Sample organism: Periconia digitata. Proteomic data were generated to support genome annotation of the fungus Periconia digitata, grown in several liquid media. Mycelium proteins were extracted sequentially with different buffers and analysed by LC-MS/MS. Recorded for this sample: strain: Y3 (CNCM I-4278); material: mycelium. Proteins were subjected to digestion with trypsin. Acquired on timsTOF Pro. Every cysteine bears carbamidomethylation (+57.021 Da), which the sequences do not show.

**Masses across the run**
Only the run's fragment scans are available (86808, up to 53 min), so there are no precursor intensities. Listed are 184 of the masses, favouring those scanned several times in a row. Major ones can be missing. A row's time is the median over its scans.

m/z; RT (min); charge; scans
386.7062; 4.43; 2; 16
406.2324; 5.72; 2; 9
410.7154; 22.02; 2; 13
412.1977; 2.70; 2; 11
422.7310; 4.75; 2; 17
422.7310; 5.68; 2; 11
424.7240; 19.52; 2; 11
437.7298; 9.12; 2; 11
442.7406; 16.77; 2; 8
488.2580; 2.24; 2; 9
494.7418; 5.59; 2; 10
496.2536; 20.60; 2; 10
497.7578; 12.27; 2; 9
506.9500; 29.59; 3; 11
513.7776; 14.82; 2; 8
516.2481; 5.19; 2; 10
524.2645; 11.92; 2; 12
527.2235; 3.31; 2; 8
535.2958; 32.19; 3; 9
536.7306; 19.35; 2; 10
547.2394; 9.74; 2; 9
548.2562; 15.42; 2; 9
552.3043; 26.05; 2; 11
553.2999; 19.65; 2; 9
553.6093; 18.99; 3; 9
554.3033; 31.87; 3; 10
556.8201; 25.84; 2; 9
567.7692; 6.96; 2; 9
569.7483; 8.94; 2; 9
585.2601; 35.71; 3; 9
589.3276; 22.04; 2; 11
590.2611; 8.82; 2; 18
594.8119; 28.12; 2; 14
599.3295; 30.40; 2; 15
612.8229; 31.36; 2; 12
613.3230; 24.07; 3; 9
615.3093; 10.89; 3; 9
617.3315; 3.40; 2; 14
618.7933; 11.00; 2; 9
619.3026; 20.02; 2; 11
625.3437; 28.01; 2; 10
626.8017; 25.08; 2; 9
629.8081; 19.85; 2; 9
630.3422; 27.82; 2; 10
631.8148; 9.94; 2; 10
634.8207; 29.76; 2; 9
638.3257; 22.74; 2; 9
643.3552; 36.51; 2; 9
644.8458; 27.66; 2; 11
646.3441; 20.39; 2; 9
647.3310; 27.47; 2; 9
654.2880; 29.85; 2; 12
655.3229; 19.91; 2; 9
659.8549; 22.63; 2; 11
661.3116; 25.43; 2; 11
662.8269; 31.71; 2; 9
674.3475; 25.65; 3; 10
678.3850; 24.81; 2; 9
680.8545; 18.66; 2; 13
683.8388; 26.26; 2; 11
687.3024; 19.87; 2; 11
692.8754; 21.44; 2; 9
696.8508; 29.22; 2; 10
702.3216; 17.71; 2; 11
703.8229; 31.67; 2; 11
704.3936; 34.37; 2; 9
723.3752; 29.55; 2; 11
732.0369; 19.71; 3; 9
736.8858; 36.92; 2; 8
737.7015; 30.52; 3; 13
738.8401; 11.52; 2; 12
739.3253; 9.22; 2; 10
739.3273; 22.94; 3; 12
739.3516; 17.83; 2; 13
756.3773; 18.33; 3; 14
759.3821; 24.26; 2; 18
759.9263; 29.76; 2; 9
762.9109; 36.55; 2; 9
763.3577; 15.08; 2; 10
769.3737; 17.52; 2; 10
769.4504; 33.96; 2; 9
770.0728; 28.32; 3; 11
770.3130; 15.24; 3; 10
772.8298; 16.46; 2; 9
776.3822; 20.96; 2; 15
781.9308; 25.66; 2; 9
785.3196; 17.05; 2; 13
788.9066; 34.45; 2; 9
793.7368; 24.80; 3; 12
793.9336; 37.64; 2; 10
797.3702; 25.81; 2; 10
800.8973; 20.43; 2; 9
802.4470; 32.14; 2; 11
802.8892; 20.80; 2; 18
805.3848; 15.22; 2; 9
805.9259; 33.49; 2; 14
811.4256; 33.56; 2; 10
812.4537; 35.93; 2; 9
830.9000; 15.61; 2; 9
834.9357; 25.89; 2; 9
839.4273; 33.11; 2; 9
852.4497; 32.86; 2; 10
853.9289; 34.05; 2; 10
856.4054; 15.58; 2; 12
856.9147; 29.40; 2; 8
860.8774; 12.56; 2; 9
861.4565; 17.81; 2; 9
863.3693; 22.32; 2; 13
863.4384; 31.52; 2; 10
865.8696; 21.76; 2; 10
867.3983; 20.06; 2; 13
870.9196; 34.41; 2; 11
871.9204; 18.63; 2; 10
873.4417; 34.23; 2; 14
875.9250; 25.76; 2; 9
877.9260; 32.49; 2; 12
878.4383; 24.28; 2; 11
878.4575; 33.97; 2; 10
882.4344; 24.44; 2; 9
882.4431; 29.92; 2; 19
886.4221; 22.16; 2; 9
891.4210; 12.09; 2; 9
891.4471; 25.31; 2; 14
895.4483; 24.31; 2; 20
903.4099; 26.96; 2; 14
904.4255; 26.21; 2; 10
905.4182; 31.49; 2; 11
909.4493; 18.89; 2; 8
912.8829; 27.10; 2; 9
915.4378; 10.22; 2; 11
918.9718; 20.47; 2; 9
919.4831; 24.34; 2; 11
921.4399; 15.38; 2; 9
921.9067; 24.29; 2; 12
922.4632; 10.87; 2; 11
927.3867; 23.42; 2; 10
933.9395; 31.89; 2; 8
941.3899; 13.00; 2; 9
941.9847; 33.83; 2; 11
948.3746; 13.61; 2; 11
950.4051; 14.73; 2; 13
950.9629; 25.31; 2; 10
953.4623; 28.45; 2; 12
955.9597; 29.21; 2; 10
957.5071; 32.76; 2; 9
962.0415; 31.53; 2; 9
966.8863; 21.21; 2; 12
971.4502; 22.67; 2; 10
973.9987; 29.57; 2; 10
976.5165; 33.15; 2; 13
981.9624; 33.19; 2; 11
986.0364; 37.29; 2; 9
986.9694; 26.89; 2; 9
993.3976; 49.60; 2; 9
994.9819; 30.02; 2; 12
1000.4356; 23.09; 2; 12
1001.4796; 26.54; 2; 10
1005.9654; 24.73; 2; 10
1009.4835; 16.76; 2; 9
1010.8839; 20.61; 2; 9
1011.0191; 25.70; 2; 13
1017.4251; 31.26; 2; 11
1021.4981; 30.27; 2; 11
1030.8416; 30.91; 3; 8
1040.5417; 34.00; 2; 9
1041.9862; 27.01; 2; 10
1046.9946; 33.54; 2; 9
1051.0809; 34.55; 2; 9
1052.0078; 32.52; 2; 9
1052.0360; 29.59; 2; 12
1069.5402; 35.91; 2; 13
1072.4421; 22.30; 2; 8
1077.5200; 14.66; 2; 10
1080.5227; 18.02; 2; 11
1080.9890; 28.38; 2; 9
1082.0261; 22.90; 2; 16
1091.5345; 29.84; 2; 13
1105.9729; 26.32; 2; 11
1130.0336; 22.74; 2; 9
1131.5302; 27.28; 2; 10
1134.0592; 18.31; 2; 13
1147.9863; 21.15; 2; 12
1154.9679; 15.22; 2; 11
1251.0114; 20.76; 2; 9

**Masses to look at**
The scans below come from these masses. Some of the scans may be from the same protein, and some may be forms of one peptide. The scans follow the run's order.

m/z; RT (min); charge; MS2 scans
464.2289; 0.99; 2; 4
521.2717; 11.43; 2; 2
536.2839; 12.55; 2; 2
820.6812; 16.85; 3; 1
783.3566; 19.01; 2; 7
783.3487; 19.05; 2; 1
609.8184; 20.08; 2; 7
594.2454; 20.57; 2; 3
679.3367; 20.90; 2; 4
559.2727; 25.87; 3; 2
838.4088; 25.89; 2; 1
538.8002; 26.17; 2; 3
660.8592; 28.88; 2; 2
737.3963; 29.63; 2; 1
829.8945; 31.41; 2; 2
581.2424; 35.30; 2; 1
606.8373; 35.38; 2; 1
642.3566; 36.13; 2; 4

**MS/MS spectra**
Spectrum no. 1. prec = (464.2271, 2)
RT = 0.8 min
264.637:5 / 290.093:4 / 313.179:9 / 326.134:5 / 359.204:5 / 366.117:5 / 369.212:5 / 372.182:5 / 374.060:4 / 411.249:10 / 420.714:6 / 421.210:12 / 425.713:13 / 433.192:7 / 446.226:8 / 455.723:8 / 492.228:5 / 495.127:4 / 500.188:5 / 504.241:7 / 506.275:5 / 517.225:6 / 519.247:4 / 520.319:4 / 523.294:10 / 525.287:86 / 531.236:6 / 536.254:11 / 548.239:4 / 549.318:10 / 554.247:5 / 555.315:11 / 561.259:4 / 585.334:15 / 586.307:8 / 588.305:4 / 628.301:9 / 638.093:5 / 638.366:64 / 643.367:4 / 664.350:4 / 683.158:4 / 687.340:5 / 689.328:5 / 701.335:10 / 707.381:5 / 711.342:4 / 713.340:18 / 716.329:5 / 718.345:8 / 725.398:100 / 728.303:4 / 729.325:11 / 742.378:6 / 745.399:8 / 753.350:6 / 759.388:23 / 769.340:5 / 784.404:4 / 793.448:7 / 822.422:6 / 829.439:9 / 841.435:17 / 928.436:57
Explained peaks: 290.093 b3, 411.249 y3, 420.714 y7^2, 455.723 p-NH3^2, 500.188 b5-NH3, 517.225 b5, 525.287 y4, 638.366 y5, 707.381 y6-H2O, 725.398 y6, 753.350 b7, 822.422 y7-H2O
Possible identities:
  SDSLNVHR (0.99)

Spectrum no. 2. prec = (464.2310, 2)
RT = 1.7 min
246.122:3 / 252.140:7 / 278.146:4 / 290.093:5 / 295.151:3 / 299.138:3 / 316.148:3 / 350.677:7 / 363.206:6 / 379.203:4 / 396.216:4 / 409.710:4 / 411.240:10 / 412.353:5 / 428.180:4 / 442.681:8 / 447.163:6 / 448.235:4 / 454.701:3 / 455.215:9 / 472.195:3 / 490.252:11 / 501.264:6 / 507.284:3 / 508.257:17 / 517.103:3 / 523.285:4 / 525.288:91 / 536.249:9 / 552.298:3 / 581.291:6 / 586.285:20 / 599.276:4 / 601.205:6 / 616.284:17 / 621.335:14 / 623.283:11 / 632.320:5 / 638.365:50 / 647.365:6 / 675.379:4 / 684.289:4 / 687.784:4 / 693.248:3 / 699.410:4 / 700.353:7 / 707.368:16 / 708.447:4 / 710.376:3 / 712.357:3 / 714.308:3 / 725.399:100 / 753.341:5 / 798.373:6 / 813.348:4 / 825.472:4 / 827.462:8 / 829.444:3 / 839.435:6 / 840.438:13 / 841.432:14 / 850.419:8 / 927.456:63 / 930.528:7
The same precursor as scan 1. Recurring here: scan 1's b3, b7, y3, y4, y5 and y6.
Explained peaks: 290.093 b3, 295.151 y2-NH3, 316.148 int DSL, 363.206 y6^2, 411.240 y3, 508.257 y4-NH3, 525.288 y4, 599.276 b6-NH3, 616.284 b6, 621.335 y5-NH3, 638.365 y5, 725.399 y6, 753.341 b7, 840.438 y7, 927.456 p
Possible identities:
  SDSLNVHR (0.99)

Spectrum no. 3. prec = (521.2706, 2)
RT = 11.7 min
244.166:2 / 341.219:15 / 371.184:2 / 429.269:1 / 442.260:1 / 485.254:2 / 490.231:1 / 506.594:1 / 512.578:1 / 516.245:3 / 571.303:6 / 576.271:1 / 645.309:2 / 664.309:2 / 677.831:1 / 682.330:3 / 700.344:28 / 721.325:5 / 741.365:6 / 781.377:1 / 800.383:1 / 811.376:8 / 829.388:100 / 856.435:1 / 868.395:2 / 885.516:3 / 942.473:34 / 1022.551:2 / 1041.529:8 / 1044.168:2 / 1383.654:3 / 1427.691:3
Explained peaks: 244.166 y2, 341.219 y3, 442.260 y4, 571.303 y5, 682.330 y6-H2O, 700.344 y6, 811.376 y7-H2O, 829.388 y7, 942.473 y8
Possible identities:
  VLEEETPPK (0.99)

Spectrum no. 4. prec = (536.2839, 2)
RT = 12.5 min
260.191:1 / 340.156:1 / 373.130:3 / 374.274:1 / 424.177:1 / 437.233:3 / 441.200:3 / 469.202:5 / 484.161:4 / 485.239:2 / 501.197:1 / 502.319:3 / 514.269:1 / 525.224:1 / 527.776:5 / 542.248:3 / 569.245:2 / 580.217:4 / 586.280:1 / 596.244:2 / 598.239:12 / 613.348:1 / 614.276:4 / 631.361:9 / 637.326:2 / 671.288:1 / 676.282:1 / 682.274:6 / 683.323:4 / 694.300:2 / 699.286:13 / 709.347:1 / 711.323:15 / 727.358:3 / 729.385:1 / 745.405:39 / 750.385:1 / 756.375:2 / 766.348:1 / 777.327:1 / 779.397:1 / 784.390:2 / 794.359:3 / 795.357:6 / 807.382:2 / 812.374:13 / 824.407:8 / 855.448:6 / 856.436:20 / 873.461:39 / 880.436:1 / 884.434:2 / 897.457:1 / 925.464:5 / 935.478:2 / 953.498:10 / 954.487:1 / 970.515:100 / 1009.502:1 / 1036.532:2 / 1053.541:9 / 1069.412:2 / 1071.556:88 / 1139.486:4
Explained peaks: 260.191 y2, 340.156 int PQN, 373.130 int NEE, 424.177 b4-NH3, 437.233 y7^2, 441.200 b4, 469.202 int PQNE, 502.319 y4, 527.776 p-NH3^2, 598.239 int PQNEE, 613.348 y5-H2O, 631.361 y5, 699.286 b6, 711.323 int PQNEEL, 745.405 y6, 794.359 b7-H2O, 795.357 b7-NH3, 812.374 b7, 855.448 y7-H2O, 856.436 y7-NH3, 873.461 y7, 897.457 a8, 925.464 b8, 953.498 y8-NH3, 970.515 y8, 1071.556 p
Possible identities:
  TPQNEELIK (0.99)

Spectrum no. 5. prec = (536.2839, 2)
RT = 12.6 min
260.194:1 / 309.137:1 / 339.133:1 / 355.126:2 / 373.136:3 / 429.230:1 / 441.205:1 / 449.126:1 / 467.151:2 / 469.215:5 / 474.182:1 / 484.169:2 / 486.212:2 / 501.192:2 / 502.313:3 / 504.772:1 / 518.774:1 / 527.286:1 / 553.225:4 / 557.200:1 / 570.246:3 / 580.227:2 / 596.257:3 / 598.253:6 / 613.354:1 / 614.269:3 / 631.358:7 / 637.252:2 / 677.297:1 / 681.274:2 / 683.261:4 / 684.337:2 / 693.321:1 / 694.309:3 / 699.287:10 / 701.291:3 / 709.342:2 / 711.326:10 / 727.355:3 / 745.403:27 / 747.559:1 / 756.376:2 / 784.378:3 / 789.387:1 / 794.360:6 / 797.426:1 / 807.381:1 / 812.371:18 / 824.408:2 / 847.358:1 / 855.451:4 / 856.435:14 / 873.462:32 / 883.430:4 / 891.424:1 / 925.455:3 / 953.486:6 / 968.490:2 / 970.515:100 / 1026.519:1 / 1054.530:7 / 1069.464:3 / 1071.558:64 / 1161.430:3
Same precursor as scan 4 and at about the same time. Shared peaks include scan 4's b6, b7, b8, y2, y5, y6, y7 and y8.
Explained peaks: 260.194 y2, 441.205 b4, 486.212 int NEEL, 501.192 int QNEE, 553.225 b5-NH3, 570.246 b5, 613.354 y5-H2O, 631.358 y5, 681.274 b6-H2O, 699.287 b6, 711.326 int PQNEEL, 745.403 y6, 784.378 a7, 794.360 b7-H2O, 812.371 b7, 855.451 y7-H2O, 856.435 y7-NH3, 873.462 y7, 925.455 b8, 953.486 y8-NH3, 970.515 y8, 1071.558 p
Possible identities:
  TPQNEELIK (0.99)

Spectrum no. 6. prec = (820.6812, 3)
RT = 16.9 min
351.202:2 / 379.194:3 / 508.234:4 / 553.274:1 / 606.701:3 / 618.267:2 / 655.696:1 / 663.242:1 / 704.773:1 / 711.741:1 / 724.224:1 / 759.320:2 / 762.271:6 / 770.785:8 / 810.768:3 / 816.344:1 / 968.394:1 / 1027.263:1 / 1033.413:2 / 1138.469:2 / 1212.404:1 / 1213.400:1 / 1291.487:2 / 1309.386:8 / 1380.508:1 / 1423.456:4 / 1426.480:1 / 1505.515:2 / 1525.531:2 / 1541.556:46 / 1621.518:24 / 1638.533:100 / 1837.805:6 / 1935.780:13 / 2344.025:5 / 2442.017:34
Explained peaks: 379.194 b4-NH3, 508.234 b5-NH3, 968.394 y18^2, 1837.805 y18-H3PO4, 1935.780 y18
Possible identities:
  QGPIEPVVSTGS[Phospho]DHGGHNYGDEK (0.20)
  QGPIEPVVS[Phospho]TGSDHGGHNYGDEK (0.15)
  QGPIEPVVST[Phospho]GSDHGGHNYGDEK (0.05)

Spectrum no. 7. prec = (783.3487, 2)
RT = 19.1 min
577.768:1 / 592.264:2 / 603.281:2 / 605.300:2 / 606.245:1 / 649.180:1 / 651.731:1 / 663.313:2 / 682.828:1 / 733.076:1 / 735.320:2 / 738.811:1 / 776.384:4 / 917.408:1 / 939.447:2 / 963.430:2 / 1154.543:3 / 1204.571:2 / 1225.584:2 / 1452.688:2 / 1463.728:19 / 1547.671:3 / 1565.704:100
Explained peaks: 577.768 y11^2, 592.264 y6, 663.313 y7, 776.384 y8, 939.447 y9, 1154.543 y11, 1225.584 y12, 1565.704 p
Possible identities:
  DPGAANTYLASGDTGR (0.90)

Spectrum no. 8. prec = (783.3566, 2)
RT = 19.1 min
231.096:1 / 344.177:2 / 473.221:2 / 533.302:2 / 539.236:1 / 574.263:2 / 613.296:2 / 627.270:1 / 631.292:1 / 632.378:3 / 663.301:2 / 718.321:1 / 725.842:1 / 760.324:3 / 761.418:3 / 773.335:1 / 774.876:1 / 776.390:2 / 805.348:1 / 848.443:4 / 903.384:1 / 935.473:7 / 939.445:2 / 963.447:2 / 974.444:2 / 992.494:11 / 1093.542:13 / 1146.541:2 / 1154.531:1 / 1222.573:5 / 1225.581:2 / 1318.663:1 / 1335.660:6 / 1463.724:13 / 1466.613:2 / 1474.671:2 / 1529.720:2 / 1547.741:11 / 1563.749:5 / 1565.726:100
Same precursor as scan 7 and at about the same time. The peaks in common include scan 7's y7, y8, y9, y11 and y12.
Explained peaks: 574.263 y6-H2O, 613.296 y12^2, 627.270 b7, 663.301 y7, 725.842 y15^2, 776.390 y8, 939.445 y9, 974.444 b10, 1154.531 y11, 1225.581 y12
Possible identities:
  DPGAANTYLASGDTGR (0.90)
Looks chimeric with: TELETGSSEVIASSR (2+), giving 231.096 b2, 344.177 b3, 473.221 b4, 533.302 y5, 631.292 b6, 718.321 b7, 805.348 b8, 848.443 y8, 935.473 y9, 992.494 y10, 1093.542 y11, 1146.541 b11, 1335.660 y13

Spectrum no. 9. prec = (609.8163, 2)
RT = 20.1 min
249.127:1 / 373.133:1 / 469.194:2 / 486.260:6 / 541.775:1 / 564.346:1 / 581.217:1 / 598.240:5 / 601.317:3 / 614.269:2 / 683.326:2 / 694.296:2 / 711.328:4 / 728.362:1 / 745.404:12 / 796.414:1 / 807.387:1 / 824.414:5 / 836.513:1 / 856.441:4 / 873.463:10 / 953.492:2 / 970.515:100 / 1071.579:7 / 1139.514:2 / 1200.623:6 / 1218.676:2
Against scan 4, this peptide measures about 147.06 Da heavier. The peaks in common include scan 4's y6, y7 and y8.
Explained peaks: 373.133 int NEE, 598.240 int PQNEE, 711.328 int PQNEEL, 745.404 y6, 856.441 y7-NH3, 873.463 y7, 953.492 y8-NH3, 970.515 y8
Possible identities:
  FTPQNEELIK (0.90)

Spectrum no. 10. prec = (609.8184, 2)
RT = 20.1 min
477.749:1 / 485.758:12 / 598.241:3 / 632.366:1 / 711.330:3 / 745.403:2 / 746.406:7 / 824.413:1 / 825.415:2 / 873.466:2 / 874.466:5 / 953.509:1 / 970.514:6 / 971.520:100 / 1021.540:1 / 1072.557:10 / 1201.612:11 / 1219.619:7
Same precursor as scan 9 and at about the same time. Recurring here: that scan's y6, y7 and y8.
Explained peaks: 485.758 y8^2, 745.403 y6, 873.466 y7, 953.509 y8-NH3, 970.514 y8
Possible identities:
  FTPQNEELIK (0.90)

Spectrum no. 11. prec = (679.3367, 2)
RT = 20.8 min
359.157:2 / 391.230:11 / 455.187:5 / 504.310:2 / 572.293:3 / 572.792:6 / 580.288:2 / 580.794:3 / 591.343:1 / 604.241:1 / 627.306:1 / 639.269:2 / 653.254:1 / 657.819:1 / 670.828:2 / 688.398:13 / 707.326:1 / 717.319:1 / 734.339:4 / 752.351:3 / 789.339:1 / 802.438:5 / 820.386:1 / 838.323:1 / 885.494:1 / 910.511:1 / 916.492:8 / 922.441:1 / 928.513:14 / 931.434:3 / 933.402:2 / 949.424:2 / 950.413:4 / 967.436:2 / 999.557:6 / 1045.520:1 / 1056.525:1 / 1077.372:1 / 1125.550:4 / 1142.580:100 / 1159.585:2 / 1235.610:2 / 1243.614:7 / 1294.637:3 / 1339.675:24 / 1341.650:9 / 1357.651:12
Explained peaks: 391.230 y3, 455.187 int PENN, 504.310 y4, 591.343 y5, 639.269 int PENNPS, 653.254 b6-NH3, 670.828 p-NH3^2, 688.398 y6, 802.438 y7, 916.492 y8, 949.424 b9-H2O, 950.413 b9-NH3, 967.436 b9, 1045.520 y9, 1125.550 y10-NH3, 1142.580 y10, 1243.614 y11
Possible identities:
  NTPENNPSIPFK (0.99)

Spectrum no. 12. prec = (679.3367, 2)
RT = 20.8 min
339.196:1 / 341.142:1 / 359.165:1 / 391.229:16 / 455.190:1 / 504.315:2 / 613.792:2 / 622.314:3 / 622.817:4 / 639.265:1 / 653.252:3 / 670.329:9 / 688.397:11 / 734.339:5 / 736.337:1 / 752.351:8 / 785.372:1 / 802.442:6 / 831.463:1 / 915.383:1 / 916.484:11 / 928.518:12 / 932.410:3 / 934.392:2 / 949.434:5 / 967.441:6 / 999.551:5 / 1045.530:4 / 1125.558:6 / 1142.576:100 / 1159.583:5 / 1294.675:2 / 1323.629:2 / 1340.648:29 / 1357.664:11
The same precursor as scan 11 and at about the same time. The peaks in common include scan 11's b9, y3, y4, y6, y7, y8, y9 and y10.
Explained peaks: 341.142 int PEN, 391.229 y3, 504.315 y4, 622.314 y11^2, 639.265 int PENNPS, 653.252 b6-NH3, 670.329 p-H2O^2, 688.397 y6, 802.442 y7, 916.484 y8, 949.434 b9-H2O, 967.441 b9, 1045.530 y9, 1125.558 y10-NH3, 1142.576 y10, 1357.664 p
Possible identities:
  NTPENNPSIPFK (0.99)

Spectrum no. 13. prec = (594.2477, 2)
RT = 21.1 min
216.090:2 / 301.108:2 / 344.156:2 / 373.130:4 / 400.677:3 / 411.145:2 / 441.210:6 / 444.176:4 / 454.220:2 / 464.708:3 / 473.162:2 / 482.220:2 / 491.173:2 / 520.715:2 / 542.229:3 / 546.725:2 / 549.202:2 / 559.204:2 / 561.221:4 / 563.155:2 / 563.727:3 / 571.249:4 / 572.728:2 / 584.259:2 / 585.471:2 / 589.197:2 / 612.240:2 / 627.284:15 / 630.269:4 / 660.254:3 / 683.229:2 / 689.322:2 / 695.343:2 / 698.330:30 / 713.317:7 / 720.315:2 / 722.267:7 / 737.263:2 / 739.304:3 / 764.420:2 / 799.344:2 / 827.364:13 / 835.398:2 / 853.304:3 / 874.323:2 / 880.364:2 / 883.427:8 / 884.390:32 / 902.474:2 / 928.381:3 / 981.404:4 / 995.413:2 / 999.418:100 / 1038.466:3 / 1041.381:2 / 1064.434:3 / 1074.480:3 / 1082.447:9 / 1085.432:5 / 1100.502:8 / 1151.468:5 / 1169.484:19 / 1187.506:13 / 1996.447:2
Explained peaks: 373.130 int DGEA, 441.210 y3, 542.229 y9-NH3^2, 561.221 b6, 627.284 y4, 698.330 y5, 827.364 y6, 884.390 y7, 981.404 y8-H2O, 999.418 y8, 1041.381 b9, 1082.447 y9-H2O
Possible identities:
  STDGEAWYMK (0.99)

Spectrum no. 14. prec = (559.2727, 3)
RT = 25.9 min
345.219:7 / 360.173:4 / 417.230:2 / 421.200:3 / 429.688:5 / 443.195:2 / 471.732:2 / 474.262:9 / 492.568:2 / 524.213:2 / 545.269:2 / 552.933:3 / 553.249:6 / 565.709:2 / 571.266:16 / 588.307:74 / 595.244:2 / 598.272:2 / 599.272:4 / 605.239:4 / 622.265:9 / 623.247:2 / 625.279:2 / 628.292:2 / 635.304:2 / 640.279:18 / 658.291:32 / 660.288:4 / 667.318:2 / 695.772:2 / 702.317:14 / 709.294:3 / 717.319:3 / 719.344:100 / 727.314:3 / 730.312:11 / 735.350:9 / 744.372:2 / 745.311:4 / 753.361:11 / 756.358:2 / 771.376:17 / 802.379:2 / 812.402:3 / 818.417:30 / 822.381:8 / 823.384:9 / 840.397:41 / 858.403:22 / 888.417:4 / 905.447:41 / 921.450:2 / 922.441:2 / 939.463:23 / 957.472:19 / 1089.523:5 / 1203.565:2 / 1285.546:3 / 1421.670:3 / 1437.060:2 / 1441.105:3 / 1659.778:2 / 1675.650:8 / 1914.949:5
Explained peaks: 345.219 y3, 360.173 y6^2, 421.200 b8-NH3^2, 474.262 y4, 553.249 b5-H2O, 571.266 b5, 588.307 y5, 640.279 b6-H2O, 658.291 b6, 702.317 y6-NH3, 719.344 y6, 753.361 b7-H2O, 771.376 b7, 818.417 y7, 840.397 b8-H2O, 858.403 b8, 888.417 y8-NH3, 905.447 y8, 939.463 b9-H2O, 957.472 b9
Possible identities:
  QHGFTSISVMNEVAR (0.95)

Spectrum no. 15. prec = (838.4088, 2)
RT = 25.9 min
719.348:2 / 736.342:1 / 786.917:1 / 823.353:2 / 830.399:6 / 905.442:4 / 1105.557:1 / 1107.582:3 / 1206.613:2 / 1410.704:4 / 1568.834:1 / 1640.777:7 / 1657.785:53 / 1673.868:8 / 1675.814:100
Explained peaks: 719.348 y6, 905.442 y8, 1105.557 y10, 1206.613 y11, 1410.704 y13, 1675.814 p
Possible identities:
  QHGFTSISVMNEVAR (0.90)

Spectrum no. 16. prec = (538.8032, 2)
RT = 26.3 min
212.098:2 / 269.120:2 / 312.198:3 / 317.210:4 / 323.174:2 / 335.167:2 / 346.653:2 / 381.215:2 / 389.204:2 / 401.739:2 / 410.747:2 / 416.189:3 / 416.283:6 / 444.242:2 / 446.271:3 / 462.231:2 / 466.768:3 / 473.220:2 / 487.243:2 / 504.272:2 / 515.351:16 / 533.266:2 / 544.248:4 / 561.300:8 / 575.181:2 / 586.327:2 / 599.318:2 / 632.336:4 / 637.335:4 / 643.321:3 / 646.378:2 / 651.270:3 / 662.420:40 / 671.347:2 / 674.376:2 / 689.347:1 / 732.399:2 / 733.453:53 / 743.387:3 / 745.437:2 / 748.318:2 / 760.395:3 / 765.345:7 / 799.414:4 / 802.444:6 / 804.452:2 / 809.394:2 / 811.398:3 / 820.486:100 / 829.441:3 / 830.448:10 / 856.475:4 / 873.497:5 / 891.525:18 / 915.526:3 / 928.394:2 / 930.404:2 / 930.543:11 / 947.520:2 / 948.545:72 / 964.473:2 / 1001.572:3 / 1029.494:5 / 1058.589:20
Explained peaks: 401.739 y8-H2O^2, 410.747 y8^2, 416.283 y4, 446.271 y9^2, 515.351 y5, 544.248 b7-H2O, 643.321 b8-H2O, 662.420 y6, 732.399 a9, 733.453 y7, 760.395 b9, 820.486 y8, 891.525 y9, 930.543 y10-H2O, 948.545 y10, 1001.572 y11-H2O
Possible identities:
  GAGASAFVVGIK (0.99)

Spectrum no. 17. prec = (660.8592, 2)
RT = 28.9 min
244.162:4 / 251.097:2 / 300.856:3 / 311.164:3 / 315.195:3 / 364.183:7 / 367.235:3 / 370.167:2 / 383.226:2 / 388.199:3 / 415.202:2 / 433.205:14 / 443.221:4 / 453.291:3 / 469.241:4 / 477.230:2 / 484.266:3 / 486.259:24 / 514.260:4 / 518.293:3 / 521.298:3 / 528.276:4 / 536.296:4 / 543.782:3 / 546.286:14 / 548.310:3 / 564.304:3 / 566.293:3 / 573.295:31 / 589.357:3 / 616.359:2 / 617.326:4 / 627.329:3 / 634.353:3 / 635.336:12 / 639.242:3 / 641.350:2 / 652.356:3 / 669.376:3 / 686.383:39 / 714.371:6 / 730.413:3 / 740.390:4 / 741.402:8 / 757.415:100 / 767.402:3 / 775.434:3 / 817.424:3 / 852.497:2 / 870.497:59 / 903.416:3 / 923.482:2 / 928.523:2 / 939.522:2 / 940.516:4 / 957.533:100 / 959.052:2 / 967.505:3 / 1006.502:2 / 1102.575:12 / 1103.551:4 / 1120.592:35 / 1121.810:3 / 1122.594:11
Explained peaks: 244.162 y2, 315.195 y3, 364.183 b3, 433.205 b4-H2O, 469.241 y5-NH3, 486.259 y5, 546.286 b5-H2O, 564.304 b5, 573.295 y6, 617.326 b6-H2O, 635.336 b6, 652.356 p-NH3^2, 686.383 y7, 730.413 b7-H2O, 740.390 y8-NH3, 757.415 y8, 817.424 b8-H2O, 852.497 y9-H2O, 870.497 y9, 939.522 y10-H2O, 940.516 y10-NH3, 957.533 y10, 1006.502 b10, 1102.575 y11-H2O, 1103.551 y11-NH3, 1120.592 y11
Possible identities:
  SLYSLALSGNAPK (0.99)

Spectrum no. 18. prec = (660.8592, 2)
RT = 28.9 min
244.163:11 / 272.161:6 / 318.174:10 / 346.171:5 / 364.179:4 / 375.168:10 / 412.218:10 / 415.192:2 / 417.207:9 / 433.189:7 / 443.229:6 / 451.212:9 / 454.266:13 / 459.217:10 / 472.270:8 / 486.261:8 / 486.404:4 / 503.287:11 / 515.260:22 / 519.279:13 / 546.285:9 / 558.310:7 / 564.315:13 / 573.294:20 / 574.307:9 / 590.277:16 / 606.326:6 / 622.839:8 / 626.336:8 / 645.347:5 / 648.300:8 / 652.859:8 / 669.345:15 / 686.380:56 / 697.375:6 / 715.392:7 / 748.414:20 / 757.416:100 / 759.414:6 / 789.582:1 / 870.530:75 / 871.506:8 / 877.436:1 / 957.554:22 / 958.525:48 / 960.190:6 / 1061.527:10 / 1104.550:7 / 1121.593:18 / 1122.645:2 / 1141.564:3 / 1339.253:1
The same precursor as scan 17 and at about the same time. The peaks in common include scan 17's b3, y2, y5, y6, y7 and y8.
Explained peaks: 244.163 y2, 346.171 b3-H2O, 364.179 b3, 412.218 y4-NH3, 451.212 b4, 486.261 y5, 546.285 b5-H2O, 573.294 y6, 669.345 y7-NH3, 686.380 y7, 748.414 b7, 757.416 y8
Possible identities:
  SLYSLALSGNAPK (0.99)

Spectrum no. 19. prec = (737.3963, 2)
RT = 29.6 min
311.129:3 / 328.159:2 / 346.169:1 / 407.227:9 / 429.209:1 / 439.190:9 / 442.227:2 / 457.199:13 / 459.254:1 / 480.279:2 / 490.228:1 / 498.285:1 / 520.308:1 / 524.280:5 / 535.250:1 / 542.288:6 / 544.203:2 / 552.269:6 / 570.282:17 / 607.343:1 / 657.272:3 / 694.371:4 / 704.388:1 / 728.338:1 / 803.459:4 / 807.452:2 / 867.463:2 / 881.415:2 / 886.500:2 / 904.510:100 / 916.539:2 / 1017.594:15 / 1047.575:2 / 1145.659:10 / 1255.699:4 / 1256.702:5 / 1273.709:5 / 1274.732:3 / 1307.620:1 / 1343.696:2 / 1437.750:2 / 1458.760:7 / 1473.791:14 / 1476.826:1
Explained peaks: 311.129 b3-H2O, 328.159 int AQQ, 407.227 y3, 429.209 a4, 439.190 b4-H2O, 457.199 b4, 520.308 y4, 542.288 a5, 552.269 b5-H2O, 570.282 b5, 607.343 y5, 694.371 y6, 807.452 y7, 867.463 b8, 886.500 y8-H2O, 904.510 y8, 1017.594 y9, 1145.659 y10, 1255.699 y11-H2O, 1256.702 y11-NH3, 1273.709 y11, 1473.791 p
Possible identities:
  EAQQIPLSSLPYK (0.99)

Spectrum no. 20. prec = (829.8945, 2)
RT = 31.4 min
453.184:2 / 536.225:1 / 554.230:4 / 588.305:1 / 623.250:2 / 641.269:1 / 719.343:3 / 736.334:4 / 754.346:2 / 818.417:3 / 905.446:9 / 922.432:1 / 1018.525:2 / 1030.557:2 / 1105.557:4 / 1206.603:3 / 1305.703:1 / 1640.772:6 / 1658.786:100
Compared with scan 14, this peptide measures about 17.02 Da lighter. Recurring here: scan 14's y5, y6, y7 and y8. Moved by the same mass: that scan's b7 to 754.346.
Explained peaks: 453.184 b4, 536.225 b5-H2O, 554.230 b5, 588.305 y5, 623.250 b6-H2O, 719.343 y6, 736.334 b7-H2O, 754.346 b7, 818.417 y7, 905.446 y8, 922.432 b9-H2O, 1018.525 y9, 1105.557 y10, 1206.603 y11, 1658.786 p
Possible identities:
  [Gln->pyro-Glu]-QHGFTSISVMNEVAR (0.99)

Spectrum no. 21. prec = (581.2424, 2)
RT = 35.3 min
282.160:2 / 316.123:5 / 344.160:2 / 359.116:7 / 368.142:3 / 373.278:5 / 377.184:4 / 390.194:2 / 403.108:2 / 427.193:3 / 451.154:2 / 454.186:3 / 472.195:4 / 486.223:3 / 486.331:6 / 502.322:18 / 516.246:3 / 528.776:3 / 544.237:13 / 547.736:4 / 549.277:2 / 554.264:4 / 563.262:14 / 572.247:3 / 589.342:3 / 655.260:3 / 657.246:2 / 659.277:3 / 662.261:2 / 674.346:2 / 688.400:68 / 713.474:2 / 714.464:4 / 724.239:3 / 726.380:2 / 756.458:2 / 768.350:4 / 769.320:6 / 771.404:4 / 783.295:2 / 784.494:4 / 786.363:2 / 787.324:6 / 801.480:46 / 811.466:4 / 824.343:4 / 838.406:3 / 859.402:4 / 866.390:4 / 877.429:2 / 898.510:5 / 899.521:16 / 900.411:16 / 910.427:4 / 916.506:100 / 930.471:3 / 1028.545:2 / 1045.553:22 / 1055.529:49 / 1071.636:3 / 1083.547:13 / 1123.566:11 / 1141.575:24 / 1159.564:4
Explained peaks: no assignments
Possible identities: no peptide assigned
Part of the spectrum fits: NEDLWEIIK (2+), giving 373.278 y3, 502.322 y4, 688.400 y5, 787.324 b6, 900.411 b7, 1045.553 y8

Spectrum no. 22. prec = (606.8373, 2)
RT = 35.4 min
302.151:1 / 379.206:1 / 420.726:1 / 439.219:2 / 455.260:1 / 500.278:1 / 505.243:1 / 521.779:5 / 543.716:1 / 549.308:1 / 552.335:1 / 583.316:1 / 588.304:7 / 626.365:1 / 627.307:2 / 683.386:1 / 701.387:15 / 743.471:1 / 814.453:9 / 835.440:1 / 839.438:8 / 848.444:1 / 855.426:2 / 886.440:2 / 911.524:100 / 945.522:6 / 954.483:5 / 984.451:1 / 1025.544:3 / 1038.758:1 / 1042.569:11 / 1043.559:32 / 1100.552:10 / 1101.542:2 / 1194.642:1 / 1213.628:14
Explained peaks: 302.151 b3, 552.335 int PLLDL, 588.304 y5, 701.387 y6, 911.524 y8, 1025.544 y9-NH3, 1042.569 y9
Possible identities:
  AVMPLLDLGQR (0.80)

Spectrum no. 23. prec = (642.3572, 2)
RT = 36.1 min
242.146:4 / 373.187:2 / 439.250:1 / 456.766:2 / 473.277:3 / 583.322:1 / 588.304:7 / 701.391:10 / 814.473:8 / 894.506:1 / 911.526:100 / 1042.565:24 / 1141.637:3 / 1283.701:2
Explained peaks: 242.146 b3, 373.187 b4, 439.250 int PLLD, 473.277 y4, 583.322 b6, 588.304 y5, 701.391 y6, 814.473 y7, 894.506 y8-NH3, 911.526 y8, 1042.565 y9, 1141.637 y10, 1283.701 p
Possible identities:
  AAVMPLLDLGQR (0.99)

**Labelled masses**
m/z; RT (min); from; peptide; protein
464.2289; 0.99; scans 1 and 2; SDSLNVHR; Uncharacterized protein (A0A9W4UGS7)
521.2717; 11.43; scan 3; VLEEETPPK; Amino acid permease/ SLC12A domain-containing protein (A0A9W4XRH4)
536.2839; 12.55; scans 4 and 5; TPQNEELIK; Uncharacterized protein (A0A9W4UGS7)
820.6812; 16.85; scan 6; QGPIEPVVSTGS[Phospho]DHGGHNYGDEK (only a guess); Amino acid permease/ SLC12A domain-containing protein (A0A9W4XRH4), if the peptide is right
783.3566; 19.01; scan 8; DPGAANTYLASGDTGR; Amino acid permease/ SLC12A domain-containing protein (A0A9W4XRH4)
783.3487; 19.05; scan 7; DPGAANTYLASGDTGR; Amino acid permease/ SLC12A domain-containing protein (A0A9W4XRH4)
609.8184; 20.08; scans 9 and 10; FTPQNEELIK; Uncharacterized protein (A0A9W4UGS7)
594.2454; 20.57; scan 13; STDGEAWYMK; Amino acid permease/ SLC12A domain-containing protein (A0A9W4XRH4)
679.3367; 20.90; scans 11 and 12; NTPENNPSIPFK; Uncharacterized protein (A0A9W4UGS7)
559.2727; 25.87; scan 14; QHGFTSISVMNEVAR; Uncharacterized protein (A0A9W4UGS7)
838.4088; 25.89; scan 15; QHGFTSISVMNEVAR; Uncharacterized protein (A0A9W4UGS7)
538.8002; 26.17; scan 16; GAGASAFVVGIK; Amino acid permease/ SLC12A domain-containing protein (A0A9W4XRH4)
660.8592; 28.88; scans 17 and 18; SLYSLALSGNAPK; Amino acid permease/ SLC12A domain-containing protein (A0A9W4XRH4)
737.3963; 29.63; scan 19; EAQQIPLSSLPYK; Amino acid permease/ SLC12A domain-containing protein (A0A9W4XRH4)
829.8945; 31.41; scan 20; [Gln->pyro-Glu]-QHGFTSISVMNEVAR; Uncharacterized protein (A0A9W4UGS7)
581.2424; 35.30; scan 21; unassigned; -
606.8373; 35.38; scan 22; AVMPLLDLGQR (uncertain); Uncharacterized protein (A0A9W4UGS7), if the peptide is right
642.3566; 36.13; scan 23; AAVMPLLDLGQR; Uncharacterized protein (A0A9W4UGS7)

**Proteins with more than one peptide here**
- Scans 1, 2, 4, 5, 9, 10, 11, 12, 14, 15, 20 and 23: 6 peptides of Uncharacterized protein (PDIGIT_LOCUS8130, A0A9W4UGS7). These scans cover residues 36-65 and 78-104 of its 292 residues. Scan 22 may belong here too.
- Scans 3, 7, 8, 13, 16, 17, 18 and 19: 6 peptides of Amino acid permease/ SLC12A domain-containing protein (PDIGIT_LOCUS14753, A0A9W4XRH4). These scans cover residues 219-234, 309-320, 353-365, 432-444 and 523-541 of its 547 residues. Scan 6 may belong here too.